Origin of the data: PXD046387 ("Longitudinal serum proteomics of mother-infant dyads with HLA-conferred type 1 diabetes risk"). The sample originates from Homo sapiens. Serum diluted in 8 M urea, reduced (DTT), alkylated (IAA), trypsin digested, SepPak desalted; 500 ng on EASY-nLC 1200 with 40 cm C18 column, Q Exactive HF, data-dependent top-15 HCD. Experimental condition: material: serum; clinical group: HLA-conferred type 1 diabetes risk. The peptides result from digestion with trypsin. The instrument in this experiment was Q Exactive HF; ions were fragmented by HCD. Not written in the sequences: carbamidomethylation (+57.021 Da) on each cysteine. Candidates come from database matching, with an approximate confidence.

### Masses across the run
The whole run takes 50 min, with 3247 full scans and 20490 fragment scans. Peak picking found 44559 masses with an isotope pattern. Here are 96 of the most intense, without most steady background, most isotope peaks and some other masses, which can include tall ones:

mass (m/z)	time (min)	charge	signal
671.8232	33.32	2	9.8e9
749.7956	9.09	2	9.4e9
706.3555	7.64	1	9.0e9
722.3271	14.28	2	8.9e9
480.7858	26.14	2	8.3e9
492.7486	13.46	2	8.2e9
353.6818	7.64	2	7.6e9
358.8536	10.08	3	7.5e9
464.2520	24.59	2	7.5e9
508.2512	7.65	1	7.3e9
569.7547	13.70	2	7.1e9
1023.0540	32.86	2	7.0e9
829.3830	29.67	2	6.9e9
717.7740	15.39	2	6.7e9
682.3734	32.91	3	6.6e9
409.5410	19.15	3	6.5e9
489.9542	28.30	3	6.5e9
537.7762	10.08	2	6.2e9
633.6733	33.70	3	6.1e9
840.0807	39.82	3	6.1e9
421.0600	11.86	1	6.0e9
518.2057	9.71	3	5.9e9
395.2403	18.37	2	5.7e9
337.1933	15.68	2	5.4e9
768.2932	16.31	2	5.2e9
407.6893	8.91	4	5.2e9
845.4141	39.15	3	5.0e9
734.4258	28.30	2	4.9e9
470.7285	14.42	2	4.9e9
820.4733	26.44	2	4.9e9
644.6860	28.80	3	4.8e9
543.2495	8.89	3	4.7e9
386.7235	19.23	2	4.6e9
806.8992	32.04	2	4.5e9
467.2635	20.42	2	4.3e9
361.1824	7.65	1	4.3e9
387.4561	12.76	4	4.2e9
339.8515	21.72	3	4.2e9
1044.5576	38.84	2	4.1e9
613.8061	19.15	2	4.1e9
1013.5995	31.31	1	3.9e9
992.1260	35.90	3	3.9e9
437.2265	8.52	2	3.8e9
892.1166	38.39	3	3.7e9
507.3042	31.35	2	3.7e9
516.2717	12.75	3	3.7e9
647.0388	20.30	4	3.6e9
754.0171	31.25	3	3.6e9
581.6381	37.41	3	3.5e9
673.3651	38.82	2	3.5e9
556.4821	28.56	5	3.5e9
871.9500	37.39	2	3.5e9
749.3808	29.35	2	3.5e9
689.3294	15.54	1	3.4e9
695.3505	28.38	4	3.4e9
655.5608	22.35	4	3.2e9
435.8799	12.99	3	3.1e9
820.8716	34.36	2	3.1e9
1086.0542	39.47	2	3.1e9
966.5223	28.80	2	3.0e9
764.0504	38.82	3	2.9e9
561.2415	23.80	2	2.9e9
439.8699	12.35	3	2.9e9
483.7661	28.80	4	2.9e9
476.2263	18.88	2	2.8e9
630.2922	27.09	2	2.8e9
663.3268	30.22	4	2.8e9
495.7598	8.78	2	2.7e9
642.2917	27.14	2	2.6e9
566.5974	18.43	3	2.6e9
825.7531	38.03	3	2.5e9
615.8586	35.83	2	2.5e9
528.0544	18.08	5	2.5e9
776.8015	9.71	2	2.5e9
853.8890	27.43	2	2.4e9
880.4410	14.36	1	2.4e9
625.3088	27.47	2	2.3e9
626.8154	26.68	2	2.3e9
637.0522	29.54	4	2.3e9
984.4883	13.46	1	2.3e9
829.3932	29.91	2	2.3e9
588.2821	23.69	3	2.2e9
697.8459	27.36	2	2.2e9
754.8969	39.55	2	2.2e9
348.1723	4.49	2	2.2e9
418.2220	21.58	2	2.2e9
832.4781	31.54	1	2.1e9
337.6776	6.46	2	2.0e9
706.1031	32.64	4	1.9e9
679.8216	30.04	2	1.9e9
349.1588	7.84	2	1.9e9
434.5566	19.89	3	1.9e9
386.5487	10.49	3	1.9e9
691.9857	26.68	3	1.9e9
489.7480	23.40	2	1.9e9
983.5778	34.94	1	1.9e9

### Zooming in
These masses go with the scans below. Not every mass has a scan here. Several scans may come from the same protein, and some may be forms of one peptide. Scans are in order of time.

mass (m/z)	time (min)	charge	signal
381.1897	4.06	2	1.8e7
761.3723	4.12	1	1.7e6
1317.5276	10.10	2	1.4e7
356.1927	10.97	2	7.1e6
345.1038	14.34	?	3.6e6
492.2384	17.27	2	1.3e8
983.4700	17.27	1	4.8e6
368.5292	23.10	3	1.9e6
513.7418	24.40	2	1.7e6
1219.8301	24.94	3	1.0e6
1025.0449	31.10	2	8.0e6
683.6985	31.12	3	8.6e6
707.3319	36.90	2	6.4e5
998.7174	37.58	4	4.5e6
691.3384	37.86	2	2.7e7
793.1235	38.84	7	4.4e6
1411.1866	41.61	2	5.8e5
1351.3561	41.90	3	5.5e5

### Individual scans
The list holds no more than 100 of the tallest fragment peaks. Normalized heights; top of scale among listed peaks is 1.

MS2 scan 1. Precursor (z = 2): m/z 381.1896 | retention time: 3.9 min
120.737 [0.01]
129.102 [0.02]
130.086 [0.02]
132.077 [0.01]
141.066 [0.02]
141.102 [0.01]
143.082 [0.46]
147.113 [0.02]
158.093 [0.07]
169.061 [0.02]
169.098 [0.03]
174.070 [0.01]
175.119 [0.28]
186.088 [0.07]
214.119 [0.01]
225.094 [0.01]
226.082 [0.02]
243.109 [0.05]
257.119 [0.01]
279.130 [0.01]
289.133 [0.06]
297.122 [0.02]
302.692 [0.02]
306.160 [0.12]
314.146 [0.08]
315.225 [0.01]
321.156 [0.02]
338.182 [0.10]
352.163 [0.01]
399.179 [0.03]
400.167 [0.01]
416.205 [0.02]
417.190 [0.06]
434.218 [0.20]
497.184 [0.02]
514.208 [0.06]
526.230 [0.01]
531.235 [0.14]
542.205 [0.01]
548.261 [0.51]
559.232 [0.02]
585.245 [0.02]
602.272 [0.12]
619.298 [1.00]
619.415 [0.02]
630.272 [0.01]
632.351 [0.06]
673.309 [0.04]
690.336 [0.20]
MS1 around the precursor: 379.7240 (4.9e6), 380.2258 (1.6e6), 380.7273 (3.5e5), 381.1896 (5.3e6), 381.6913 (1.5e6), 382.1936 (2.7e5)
Shortlist:
- AAANQMR (0.99)
Matched peaks: b2+ (143.082), y1-NH3+ (158.093), y1+ (175.119), internal-AN (186.088), b3+ (214.119), internal-NQ (243.109), y2-NH3+ (289.133), y2+ (306.160), internal-ANQ (314.146), y3-H2O+ (416.205), y3-NH3+ (417.190), y3+ (434.218), y4-NH3+ (531.235), y4+ (548.261), y5-NH3+ (602.272), y5+ (619.298), y6-NH3+ (673.309), y6+ (690.336)

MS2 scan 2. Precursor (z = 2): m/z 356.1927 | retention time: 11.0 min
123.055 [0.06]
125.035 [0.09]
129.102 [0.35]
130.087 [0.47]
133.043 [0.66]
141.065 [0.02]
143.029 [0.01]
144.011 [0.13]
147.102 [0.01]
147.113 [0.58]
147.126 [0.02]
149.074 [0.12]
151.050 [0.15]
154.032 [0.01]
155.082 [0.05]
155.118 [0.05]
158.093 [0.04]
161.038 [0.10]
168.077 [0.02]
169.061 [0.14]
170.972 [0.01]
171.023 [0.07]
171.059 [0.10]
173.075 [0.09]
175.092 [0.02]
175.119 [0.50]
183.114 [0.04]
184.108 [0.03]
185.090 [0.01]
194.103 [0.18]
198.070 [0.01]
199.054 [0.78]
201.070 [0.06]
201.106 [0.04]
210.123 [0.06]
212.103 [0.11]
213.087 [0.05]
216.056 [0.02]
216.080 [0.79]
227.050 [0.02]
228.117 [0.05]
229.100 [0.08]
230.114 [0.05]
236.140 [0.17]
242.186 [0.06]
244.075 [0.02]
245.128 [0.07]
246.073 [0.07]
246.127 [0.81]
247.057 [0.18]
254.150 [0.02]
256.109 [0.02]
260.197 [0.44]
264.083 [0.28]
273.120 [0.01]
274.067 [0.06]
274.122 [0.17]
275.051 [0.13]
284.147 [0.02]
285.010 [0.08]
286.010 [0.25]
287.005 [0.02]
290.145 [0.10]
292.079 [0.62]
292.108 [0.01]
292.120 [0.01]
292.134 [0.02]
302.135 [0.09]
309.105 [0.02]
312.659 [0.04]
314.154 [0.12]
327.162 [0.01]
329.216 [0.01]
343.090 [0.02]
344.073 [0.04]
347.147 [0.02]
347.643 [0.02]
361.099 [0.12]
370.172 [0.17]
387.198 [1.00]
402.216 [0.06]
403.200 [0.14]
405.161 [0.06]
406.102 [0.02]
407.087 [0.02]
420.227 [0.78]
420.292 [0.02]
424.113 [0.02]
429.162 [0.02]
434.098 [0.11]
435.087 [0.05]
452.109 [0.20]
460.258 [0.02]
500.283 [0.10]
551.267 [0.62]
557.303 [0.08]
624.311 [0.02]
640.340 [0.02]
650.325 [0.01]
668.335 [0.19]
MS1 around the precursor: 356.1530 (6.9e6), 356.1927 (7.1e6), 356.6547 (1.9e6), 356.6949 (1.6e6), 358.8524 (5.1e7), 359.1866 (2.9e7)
Shortlist:
- AT[Dehydrated]GIPDR (0.90)
Matched peaks: b2+ (155.082), y1-NH3+ (158.093), y1+ (175.119), a3+ (184.108), b3+ (212.103), y2-NH3+ (273.120), y2+ (290.145), y3-NH3+ (370.172), y3+ (387.198), y4+ (500.283), y5+ (557.303), y6+ (640.340)

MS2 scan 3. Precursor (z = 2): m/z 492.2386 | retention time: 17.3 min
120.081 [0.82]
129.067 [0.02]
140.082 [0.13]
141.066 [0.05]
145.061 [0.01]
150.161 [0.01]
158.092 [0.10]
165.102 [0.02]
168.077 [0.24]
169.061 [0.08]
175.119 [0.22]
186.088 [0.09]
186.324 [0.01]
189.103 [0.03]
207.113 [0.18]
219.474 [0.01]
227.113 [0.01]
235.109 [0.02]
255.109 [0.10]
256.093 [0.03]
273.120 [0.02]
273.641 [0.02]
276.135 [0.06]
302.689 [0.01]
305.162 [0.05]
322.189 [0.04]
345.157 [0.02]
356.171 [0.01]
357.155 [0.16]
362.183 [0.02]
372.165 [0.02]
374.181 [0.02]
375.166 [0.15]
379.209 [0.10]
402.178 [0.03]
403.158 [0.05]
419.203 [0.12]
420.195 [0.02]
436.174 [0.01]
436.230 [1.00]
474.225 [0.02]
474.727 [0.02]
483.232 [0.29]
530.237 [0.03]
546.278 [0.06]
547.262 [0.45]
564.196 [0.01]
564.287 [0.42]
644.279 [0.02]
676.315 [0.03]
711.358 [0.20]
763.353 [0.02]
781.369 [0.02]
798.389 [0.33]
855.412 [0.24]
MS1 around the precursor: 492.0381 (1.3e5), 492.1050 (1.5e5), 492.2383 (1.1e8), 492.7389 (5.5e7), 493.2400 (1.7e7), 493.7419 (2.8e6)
Shortlist:
- QGSFQGGFR (0.99)
Matched peaks: immonium F (120.081), internal-GS (145.061), a2+ (158.092), b2-H2O+ (168.077), b2-NH3+ (169.061), y1+ (175.119), b2+ (186.088), internal-SF-CO (207.113), internal-SF (235.109), b3-H2O+ (255.109), b3-NH3+ (256.093), b3+ (273.120), internal-FQ (276.135), y2-NH3+ (305.162), y2+ (322.189), y3-NH3+ (362.183), y3+ (379.209), b4-H2O+ (402.178), b4-NH3+ (403.158), y4-NH3+ (419.203), y4+ (436.230), p-H2O++ (483.232), b5-H2O+ (530.237), y5-NH3+ (547.262), y5+ (564.287), b7-H2O+ (644.279), y6+ (711.358), y7-NH3+ (781.369), y7+ (798.389), y8+ (855.412)

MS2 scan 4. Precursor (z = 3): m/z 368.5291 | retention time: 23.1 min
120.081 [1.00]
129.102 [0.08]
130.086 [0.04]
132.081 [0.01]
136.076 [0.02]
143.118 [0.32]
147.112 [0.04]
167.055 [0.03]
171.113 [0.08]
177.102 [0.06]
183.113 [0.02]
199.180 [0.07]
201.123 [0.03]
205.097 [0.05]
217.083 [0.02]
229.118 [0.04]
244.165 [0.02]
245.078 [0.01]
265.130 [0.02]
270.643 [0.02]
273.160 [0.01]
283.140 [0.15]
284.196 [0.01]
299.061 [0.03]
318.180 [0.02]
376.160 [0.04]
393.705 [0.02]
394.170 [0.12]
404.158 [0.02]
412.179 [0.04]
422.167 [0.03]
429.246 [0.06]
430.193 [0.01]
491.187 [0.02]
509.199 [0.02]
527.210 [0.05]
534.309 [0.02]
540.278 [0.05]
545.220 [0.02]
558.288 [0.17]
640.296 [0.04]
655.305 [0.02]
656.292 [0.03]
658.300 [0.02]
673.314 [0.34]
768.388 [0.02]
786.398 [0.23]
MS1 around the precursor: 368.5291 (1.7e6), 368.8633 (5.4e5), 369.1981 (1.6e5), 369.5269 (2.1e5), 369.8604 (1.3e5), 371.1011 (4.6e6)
Shortlist:
- FGLLDED[Dehydrated]GKK (0.85)
- another sequence or form (0.15)
Matched peaks: immonium F (120.081), y1-H2O+ (129.102), y1-NH3+ (130.086), internal-GL-CO (143.118), y1+ (147.112), internal-GL (171.113), a2+ (177.102), internal-LD-CO (201.123), b2+ (205.097), internal-DE-CO (217.083), internal-LD (229.118), internal-DE (245.078), y5-H2O++ (270.643), internal-D[Dehydrated]GK (283.140), internal-GLL (284.196), b3+ (318.180), y7++ (393.705), y4+ (429.246), y5-H2O+ (540.278), y5+ (558.288), y6-H2O+ (655.305), y6-NH3+ (656.292), y6+ (673.314), y7-H2O+ (768.388), y7+ (786.398)

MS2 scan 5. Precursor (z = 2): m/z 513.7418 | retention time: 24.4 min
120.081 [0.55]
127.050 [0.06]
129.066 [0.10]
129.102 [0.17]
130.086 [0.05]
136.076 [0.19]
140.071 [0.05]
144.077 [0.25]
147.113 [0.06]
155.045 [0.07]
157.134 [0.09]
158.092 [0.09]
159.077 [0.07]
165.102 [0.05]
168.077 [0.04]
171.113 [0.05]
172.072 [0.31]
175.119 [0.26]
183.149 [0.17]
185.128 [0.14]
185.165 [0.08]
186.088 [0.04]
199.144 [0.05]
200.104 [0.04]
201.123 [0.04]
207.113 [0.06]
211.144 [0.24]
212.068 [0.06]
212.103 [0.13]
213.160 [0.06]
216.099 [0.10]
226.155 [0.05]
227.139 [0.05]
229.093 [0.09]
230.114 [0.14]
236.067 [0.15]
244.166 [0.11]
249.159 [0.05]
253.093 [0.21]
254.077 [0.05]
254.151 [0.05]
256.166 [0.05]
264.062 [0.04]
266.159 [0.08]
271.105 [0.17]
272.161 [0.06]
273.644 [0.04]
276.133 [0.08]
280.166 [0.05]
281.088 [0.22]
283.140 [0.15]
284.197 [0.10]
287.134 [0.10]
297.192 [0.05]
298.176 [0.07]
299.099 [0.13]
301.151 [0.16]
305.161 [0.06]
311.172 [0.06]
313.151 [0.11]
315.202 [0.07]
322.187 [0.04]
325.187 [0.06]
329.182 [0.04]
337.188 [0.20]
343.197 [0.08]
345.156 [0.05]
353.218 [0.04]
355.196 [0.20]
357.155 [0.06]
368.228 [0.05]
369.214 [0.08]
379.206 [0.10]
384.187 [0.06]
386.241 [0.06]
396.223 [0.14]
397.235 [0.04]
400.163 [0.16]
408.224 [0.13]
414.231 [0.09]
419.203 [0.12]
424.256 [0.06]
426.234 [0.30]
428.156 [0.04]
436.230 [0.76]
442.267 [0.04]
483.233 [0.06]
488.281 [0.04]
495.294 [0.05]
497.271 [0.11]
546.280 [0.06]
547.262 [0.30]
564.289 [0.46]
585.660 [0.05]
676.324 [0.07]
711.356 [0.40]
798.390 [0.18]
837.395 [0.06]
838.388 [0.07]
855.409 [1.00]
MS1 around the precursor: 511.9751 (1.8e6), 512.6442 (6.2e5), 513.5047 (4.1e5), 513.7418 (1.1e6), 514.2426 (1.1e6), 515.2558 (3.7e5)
Relative to scan 3, this peptide measures about 43.01 Da heavier. The peaks in common include scan 3's y1+, y2+, y3+, y4+, y5+, y6+, y7+ and y8+. Moved by the same mass: that scan's b2+ to 229.093.
Shortlist:
- [Carbamyl]-QGSFQGGFR (0.85)
- another sequence or form (0.15)
Matched peaks: immonium F (120.081), a1+ (144.077), y1-NH3+ (158.092), b1+ (172.072), y1+ (175.119), internal-QG (186.088), b2-NH3+ (212.068), b2+ (229.093), internal-FQ (276.133), b3-NH3+ (299.099), y2-NH3+ (305.161), y2+ (322.187), y3+ (379.206), y4-NH3+ (419.203), y4+ (436.230), y5-NH3+ (547.262), y5+ (564.289), y6+ (711.356), y7+ (798.390), y8-H2O+ (837.395), y8-NH3+ (838.388), y8+ (855.409)

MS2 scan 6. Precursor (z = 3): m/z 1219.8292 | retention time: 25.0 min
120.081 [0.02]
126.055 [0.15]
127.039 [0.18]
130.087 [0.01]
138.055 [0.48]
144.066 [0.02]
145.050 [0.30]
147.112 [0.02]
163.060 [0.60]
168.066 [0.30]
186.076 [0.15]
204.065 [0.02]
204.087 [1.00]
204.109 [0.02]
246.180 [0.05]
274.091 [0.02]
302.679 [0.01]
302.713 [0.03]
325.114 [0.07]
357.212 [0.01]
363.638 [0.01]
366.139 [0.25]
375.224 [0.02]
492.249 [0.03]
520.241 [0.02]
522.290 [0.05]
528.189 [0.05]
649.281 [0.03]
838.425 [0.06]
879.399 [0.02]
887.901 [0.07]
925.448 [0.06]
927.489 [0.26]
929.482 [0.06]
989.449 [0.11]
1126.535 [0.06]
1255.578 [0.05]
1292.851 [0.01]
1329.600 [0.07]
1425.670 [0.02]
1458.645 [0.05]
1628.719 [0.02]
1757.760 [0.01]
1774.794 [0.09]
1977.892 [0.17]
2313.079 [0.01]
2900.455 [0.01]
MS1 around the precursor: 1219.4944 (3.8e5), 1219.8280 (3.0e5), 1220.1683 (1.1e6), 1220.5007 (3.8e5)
Shortlist:
- FSDGLESNSSTQFEVK with an N-glycan of about 1882 Da, composition not settled, taking the precursor as the M+1 isotope peak (0.90)
Matched peaks: immonium F (120.081), y1-NH3+ (130.087), ox HexNAc fragment (138.055), ox HexNAc fragment (144.066), y1+ (147.112), ox HexNAc-2H2O (168.066), ox HexNAc-H2O (186.076), ox HexNAc (204.087), y2+ (246.180), ox NeuAc-H2O (274.091), y3-H2O+ (357.212), ox HexHexNAc (366.139), y3+ (375.224), b5+ (520.241), y4+ (522.290), ox Hex2HexNAc (528.189), b6+ (649.281), y7+ (838.425), Y0++ (887.901), y8+ (925.448), Y1++ (989.449), y10+ (1126.535), y11+ (1255.578), y13+ (1425.670), b15+ (1628.719), Y0+ (1774.794), Y1+ (1977.892)

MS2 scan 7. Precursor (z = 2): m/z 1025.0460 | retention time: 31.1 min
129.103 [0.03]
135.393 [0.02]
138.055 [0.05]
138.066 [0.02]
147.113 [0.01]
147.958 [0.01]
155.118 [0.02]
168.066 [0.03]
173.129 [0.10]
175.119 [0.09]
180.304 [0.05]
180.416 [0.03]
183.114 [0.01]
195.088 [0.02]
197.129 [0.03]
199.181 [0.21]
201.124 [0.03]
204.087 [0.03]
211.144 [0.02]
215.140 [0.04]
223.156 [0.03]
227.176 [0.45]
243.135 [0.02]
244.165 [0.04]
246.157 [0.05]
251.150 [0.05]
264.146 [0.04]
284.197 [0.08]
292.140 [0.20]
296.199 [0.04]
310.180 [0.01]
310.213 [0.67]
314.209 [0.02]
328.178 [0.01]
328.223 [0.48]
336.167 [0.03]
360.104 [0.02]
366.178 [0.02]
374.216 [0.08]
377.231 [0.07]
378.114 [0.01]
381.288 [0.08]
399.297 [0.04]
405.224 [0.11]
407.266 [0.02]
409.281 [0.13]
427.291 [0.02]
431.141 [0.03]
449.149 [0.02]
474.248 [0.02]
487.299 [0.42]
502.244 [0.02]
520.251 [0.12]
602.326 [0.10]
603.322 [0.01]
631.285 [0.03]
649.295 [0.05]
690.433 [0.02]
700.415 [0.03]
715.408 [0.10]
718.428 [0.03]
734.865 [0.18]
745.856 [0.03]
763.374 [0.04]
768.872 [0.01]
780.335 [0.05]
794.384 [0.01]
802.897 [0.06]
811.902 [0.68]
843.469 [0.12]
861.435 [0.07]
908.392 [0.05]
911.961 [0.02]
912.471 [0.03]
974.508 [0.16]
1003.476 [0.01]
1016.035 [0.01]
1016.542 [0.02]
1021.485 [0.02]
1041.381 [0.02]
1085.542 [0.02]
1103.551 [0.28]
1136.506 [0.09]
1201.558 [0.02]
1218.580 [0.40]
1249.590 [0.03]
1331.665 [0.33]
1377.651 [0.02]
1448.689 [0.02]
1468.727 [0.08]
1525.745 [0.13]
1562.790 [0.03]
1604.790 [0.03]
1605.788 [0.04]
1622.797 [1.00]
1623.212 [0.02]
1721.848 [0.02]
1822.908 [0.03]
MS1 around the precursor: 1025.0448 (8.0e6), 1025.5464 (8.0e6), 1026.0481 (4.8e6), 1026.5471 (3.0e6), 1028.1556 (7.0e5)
Shortlist:
- ILTVPGHLDEMQLDIQAR (0.99)
Matched peaks: internal-TV-CO (173.129), y1+ (175.119), internal-TV-H2O (183.114), internal-GH (195.088), internal-VP (197.129), a2+ (199.181), internal-TV (201.124), internal-LT (215.140), internal-HL-CO (223.156), b2+ (227.176), y2+ (246.157), internal-HL (251.150), internal-PGH (292.140), internal-LTV-H2O (296.199), b3-H2O+ (310.213), internal-LTV (314.209), b3+ (328.223), internal-HLD (366.178), y3+ (374.216), a4+ (399.297), internal-PGHL (405.224), b4-H2O+ (409.281), b4+ (427.291), y4+ (487.299), internal-PGHLD (520.251), y5+ (602.326), internal-PGHLDE (649.295), a7+ (690.433), b7-H2O+ (700.415), y6+ (715.408), b7+ (718.428), y12++ (734.865), y13++ (763.374), y14-H2O++ (802.897), y14++ (811.902), y7+ (843.469), y15++ (861.435), y16++ (911.961), y16++ M+1 (912.471), y8+ (974.508), p-H2O++ (1016.035), p-H2O++ M+1 (1016.542), y9-H2O+ (1085.542), y9+ (1103.551), y10-NH3+ (1201.558), y10+ (1218.580), y11+ (1331.665), y12+ (1468.727), y13+ (1525.745), b14+ (1562.790), y14-H2O+ (1604.790), y14-H2O+ M+1 (1605.788), y14+ (1622.797), y16+ (1822.908)

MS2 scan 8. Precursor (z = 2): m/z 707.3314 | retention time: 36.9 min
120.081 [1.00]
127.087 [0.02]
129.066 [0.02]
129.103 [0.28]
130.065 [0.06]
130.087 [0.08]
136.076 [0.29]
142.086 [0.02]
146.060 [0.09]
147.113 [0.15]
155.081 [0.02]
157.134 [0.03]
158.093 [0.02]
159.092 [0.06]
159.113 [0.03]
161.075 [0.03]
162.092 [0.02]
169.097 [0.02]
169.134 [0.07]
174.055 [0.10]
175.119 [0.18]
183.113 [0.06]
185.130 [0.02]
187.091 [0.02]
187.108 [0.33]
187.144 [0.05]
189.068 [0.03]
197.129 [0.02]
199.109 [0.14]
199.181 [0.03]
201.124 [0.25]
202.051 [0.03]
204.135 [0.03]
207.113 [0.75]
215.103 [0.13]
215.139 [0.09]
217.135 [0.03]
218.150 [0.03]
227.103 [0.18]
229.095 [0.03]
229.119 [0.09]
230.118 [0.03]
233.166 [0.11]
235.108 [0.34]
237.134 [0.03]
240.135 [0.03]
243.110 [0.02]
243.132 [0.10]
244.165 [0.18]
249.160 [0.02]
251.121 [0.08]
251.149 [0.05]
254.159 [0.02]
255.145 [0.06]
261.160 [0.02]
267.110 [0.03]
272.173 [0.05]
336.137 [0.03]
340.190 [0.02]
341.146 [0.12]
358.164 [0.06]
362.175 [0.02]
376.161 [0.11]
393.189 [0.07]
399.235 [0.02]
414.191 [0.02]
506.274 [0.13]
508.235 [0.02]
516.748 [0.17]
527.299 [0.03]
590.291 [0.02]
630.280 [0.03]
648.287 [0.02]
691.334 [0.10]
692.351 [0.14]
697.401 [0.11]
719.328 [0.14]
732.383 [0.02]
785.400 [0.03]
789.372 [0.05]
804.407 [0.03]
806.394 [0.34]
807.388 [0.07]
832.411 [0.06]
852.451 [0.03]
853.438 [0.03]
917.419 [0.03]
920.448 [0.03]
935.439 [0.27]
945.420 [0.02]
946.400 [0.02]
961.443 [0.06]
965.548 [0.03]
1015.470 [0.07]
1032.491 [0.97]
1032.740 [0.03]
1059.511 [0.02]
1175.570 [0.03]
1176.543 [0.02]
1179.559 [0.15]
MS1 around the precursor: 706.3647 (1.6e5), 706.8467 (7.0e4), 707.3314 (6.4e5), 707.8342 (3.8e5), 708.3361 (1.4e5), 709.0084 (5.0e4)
Shortlist:
- SFFPENWLW[Dioxidation]R (0.90)
Matched peaks: immonium F (120.081), y1-NH3+ (158.093), immonium W (159.092), y1+ (175.119), internal-PE-CO (199.109), a2+ (207.113), internal-PE (227.103), b2+ (235.108), internal-PEN (341.146), y2-NH3+ (376.161), y2+ (393.189), y3+ (506.274), y7-NH3++ (508.235), y7++ (516.748), y4+ (692.351), y5-NH3+ (789.372), y5+ (806.394), y6-H2O+ (917.419), y6+ (935.439), y7-NH3+ (1015.470), y7+ (1032.491), y8+ (1179.559)

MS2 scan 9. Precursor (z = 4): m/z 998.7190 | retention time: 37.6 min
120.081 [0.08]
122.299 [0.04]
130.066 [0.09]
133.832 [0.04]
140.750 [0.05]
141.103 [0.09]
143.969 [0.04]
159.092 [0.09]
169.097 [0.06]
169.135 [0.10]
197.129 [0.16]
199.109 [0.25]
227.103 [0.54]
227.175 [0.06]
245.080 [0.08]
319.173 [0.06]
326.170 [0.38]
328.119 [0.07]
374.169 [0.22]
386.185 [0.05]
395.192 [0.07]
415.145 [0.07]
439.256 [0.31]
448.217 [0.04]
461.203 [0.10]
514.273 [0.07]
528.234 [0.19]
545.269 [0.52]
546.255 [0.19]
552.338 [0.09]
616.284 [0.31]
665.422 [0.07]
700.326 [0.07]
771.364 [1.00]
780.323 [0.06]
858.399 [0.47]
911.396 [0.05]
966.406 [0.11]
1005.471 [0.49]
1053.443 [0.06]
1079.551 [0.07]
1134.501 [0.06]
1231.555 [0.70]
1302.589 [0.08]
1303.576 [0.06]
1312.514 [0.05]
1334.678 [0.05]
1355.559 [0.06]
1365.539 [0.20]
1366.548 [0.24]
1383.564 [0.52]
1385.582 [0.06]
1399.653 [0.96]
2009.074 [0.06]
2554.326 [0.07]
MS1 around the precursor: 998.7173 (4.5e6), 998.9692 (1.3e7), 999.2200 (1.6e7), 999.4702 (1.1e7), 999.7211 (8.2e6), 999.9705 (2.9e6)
Shortlist:
- LHDNQN[Deamidated]GWSGDSAPVELILSDETLPAPEFSPEPESGR (0.70)
- LHDN[Deamidated]QNGWSGDSAPVELILSDETLPAPEFSPEPESGR (0.15)
- another sequence or form (0.15)
Matched peaks (best match): immonium F (120.081), internal-AP-CO (141.103), immonium W (159.092), internal-AP (169.097), internal-PV-CO (169.135), internal-PV (197.129), internal-PE-CO (199.109), internal-PE (227.103), internal-LI (227.175), y3+ (319.173), internal-PVE (326.170), internal-PEF (374.169), y7++ (386.185), internal-PAPE (395.192), internal-PVEL (439.256), y4+ (448.217), internal-PEFS (461.203), y5-NH3+ (528.234), y5+ (545.269), internal-PVELI (552.338), y11++ (616.284), internal-PVELIL (665.422), y13++ (700.326), y7+ (771.364), b7+ (780.323), y8+ (858.399), b17++ (911.396), b8+ (966.406), y9+ (1005.471), b9+ (1053.443), y10+ (1134.501), y11+ (1231.555), y12+ (1302.589), b12+ (1312.514), a13+ (1355.559), b13-H2O+ (1365.539), b13-NH3+ (1366.548), b13+ (1383.564), y13+ (1399.653)

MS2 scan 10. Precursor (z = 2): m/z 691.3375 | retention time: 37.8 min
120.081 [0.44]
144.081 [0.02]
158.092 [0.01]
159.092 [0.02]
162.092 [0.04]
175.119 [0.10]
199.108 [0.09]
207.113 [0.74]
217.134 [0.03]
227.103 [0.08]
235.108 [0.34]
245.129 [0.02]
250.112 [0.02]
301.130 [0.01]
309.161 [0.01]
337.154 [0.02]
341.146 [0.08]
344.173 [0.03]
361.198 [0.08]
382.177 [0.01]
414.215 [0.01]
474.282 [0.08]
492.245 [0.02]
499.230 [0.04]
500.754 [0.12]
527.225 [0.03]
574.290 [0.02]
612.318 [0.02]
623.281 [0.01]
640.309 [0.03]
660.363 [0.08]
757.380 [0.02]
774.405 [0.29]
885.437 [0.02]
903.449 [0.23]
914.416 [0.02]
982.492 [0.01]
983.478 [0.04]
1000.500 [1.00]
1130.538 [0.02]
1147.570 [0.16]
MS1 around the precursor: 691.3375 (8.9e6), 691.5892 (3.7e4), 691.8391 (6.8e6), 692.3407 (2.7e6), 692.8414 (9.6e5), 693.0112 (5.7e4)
Compared with scan 8, the neutral mass is about 31.99 Da lighter. Shared peaks include that scan's b2+ and y1+. Moved by the same mass: scan 8's y2+ to 361.198, y3+ to 474.282, y4+ to 660.363, y5+ to 774.405, y6+ to 903.449.
Shortlist:
- SFFPENWLWR (0.99)
Matched peaks: immonium F (120.081), y1-NH3+ (158.092), immonium W (159.092), y1+ (175.119), internal-PE-CO (199.108), a2+ (207.113), internal-FP-CO (217.134), internal-PE (227.103), b2+ (235.108), internal-FP (245.129), internal-NW (301.130), internal-PEN (341.146), y2-NH3+ (344.173), y2+ (361.198), b3+ (382.177), internal-NWL (414.215), y3+ (474.282), y7-NH3++ (492.245), y7++ (500.754), internal-PENW (527.225), y8++ (574.290), internal-PENWL (640.309), y4+ (660.363), y5-NH3+ (757.380), y5+ (774.405), y6-H2O+ (885.437), y6+ (903.449), y7-H2O+ (982.492), y7-NH3+ (983.478), y7+ (1000.500), y8-NH3+ (1130.538), y8+ (1147.570)

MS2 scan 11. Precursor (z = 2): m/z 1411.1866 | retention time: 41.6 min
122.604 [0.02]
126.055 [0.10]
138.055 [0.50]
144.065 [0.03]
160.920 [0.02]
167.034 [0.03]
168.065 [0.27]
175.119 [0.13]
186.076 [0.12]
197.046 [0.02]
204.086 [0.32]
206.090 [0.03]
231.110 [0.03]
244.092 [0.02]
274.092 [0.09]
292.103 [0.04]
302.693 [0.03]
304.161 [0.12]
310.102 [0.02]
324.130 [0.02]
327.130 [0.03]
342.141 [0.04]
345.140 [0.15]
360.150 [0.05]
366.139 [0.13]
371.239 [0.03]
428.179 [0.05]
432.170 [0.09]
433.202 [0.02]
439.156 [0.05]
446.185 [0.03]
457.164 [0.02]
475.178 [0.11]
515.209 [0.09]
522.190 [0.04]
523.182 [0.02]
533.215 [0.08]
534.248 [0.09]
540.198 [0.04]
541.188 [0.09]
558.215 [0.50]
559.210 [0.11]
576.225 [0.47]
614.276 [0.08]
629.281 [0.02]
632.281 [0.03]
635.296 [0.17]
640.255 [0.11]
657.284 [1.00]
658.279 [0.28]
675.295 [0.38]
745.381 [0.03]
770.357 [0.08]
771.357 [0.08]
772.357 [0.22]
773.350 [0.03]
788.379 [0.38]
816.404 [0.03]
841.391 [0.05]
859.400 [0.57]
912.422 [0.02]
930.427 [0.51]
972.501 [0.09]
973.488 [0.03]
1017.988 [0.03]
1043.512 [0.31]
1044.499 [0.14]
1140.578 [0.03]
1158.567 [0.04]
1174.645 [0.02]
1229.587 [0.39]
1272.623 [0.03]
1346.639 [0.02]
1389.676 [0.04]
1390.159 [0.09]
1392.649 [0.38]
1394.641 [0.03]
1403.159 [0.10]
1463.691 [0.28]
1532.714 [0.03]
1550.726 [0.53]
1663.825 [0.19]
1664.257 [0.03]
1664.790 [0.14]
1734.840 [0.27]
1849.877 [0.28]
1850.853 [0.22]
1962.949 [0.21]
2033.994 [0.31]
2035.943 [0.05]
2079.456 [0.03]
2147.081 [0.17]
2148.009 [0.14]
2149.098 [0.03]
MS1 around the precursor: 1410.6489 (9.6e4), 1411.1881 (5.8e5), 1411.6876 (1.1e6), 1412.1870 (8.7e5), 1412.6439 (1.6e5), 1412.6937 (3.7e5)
Shortlist:
- [Carbamyl]-STQDTVIALDALSAYWIASHTTEER (0.90)
Matched peaks: y1+ (175.119), internal-QD (244.092), y2+ (304.161), internal-TQD-H2O (327.130), b3-H2O+ (342.141), internal-TQD (345.140), b3+ (360.150), y3+ (433.202), internal-TQDT (446.185), b4-H2O+ (457.164), b4+ (475.178), y4+ (534.248), b5-H2O+ (558.215), b5+ (576.225), y5+ (635.296), b6-H2O+ (657.284), b6+ (675.295), b7-H2O+ (770.357), b7-NH3+ (771.357), y6+ (772.357), b7+ (788.379), y8-H2O+ (912.422), y8+ (930.427), b9+ (972.501), y9+ (1043.512), b11+ (1158.567), y10+ (1229.587), y11+ (1392.649), y12+ (1463.691), y13-H2O+ (1532.714), y13+ (1550.726), y14+ (1663.825), y15+ (1734.840), y16+ (1849.877), y18+ (2033.994), y19+ (2147.081)

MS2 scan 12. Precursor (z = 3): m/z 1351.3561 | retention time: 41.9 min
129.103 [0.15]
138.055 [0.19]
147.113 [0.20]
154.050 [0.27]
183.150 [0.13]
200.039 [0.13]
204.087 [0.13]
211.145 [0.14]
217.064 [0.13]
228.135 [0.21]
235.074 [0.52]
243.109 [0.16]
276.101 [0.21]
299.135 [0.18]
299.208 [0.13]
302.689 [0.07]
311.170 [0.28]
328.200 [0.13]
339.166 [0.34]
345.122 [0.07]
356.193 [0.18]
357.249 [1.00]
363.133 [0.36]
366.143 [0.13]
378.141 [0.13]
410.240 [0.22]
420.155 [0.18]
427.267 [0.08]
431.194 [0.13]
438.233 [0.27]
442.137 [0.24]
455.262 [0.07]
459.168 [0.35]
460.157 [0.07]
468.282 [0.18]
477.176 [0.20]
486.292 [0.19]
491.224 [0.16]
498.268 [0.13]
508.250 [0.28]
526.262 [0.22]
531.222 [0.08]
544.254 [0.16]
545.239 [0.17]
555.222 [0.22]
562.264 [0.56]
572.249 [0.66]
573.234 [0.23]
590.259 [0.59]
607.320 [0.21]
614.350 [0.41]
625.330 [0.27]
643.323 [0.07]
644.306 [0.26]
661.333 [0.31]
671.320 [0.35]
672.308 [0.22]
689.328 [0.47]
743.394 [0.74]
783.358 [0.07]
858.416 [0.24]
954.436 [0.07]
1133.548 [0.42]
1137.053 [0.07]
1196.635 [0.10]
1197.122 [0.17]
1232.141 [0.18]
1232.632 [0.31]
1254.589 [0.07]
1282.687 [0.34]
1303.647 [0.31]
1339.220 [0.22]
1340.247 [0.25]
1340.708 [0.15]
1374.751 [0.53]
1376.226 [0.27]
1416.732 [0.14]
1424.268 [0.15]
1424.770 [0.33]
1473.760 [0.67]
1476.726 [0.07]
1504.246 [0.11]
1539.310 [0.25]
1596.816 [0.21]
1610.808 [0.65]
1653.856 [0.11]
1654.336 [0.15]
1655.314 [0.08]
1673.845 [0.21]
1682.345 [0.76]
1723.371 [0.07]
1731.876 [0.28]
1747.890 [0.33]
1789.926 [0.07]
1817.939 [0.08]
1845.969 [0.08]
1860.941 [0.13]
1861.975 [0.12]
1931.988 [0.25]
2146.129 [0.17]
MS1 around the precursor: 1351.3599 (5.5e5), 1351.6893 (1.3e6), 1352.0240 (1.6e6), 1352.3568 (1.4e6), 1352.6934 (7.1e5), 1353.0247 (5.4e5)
Shortlist:
- SM[Oxidation]QGGLVGNDETVALTAFVTIALHHGLAVFQDEGAEPLK (0.99)
Matched peaks: y1-H2O+ (129.103), y1+ (147.113), internal-PL-CO (183.150), internal-PL (211.145), b2-H2O+ (217.064), internal-GGL (228.135), b2+ (235.074), internal-QGG (243.109), internal-M[Oxidation]Q (276.101), b3-CH4SO+ (299.135), b3-H2O+ (345.122), internal-QGGL (356.193), y3+ (357.249), b3+ (363.133), b4+ (420.155), b5-H2O+ (459.168), b5-NH3+ (460.157), y4-H2O+ (468.282), b5+ (477.176), y4+ (486.292), b6-CH4SO+ (526.262), a6+ (562.264), b6-H2O+ (572.249), b6-NH3+ (573.234), b6+ (590.259), y6+ (614.350), b7-CH4SO+ (625.330), y12-H2O++ (643.323), a7+ (661.333), b7-H2O+ (671.320), b7-NH3+ (672.308), b7+ (689.328), y7+ (743.394), y8+ (858.416), y10+ (1133.548), y22++ (1196.635), y23++ (1232.141), y11+ (1232.632), y24++ (1282.687), y12+ (1303.647), y25++ (1339.220), y26++ (1374.751), y13+ (1416.732), y27++ (1424.268), y27++ M+1 (1424.770), y14+ (1473.760), y29++ (1539.310), y30++ (1596.816), y15+ (1610.808), y31++ (1653.856), b32++ (1655.314), y32-NH3++ (1673.845), y32++ (1682.345), y33-NH3++ (1723.371), y33++ (1731.876), y16+ (1747.890), y17+ (1860.941), y18+ (1931.988), y20+ (2146.129)

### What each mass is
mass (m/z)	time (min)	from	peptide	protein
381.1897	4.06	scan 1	AAANQMR	C4B (or a close relative)
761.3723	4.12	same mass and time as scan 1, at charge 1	AAANQMR	C4B (or a close relative)
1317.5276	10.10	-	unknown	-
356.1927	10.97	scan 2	AT[Dehydrated]GIPDR	IGKV3-20 (or a close relative)
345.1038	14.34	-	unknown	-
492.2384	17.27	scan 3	QGSFQGGFR	C4B (or a close relative)
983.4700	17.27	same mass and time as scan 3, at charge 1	QGSFQGGFR	C4B (or a close relative)
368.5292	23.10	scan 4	FGLLDED[Dehydrated]GKK	C4B (or a close relative)
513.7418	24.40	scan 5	[Carbamyl]-QGSFQGGFR	C4B (or a close relative)
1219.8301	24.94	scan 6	FSDGLESNSSTQFEVK, glycosylated (about 1882 Da of glycan, composition uncertain), taking the precursor as the M+1 isotope peak	C4B (or a close relative)
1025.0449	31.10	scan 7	ILTVPGHLDEMQLDIQAR	C4B (or a close relative)
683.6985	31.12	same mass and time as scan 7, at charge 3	ILTVPGHLDEMQLDIQAR	C4B (or a close relative)
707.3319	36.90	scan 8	SFFPENWLW[Dioxidation]R	C4B (or a close relative)
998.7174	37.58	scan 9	LHDNQN[Deamidated]GWSGDSAPVELILSDETLPAPEFSPEPESGR (site uncertain)	A1BG
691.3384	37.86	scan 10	SFFPENWLWR	C4B (or a close relative)
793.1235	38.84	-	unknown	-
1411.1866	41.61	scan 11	[Carbamyl]-STQDTVIALDALSAYWIASHTTEER	C4B (or a close relative)
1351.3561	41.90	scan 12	SM[Oxidation]QGGLVGNDETVALTAFVTIALHHGLAVFQDEGAEPLK	C4B (or a close relative)

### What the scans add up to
- Scans 1, 3, 4, 5, 6, 7, 8, 10, 11 and 12: 8 peptides of Complement C4-B (C4B, P0C0L5). These scans cover residues 219-234, 252-269, 284-293, 776-785, 1127-1165, 1292-1325 and 1659-1665 of its 1744 residues. Each could also come from a close relative.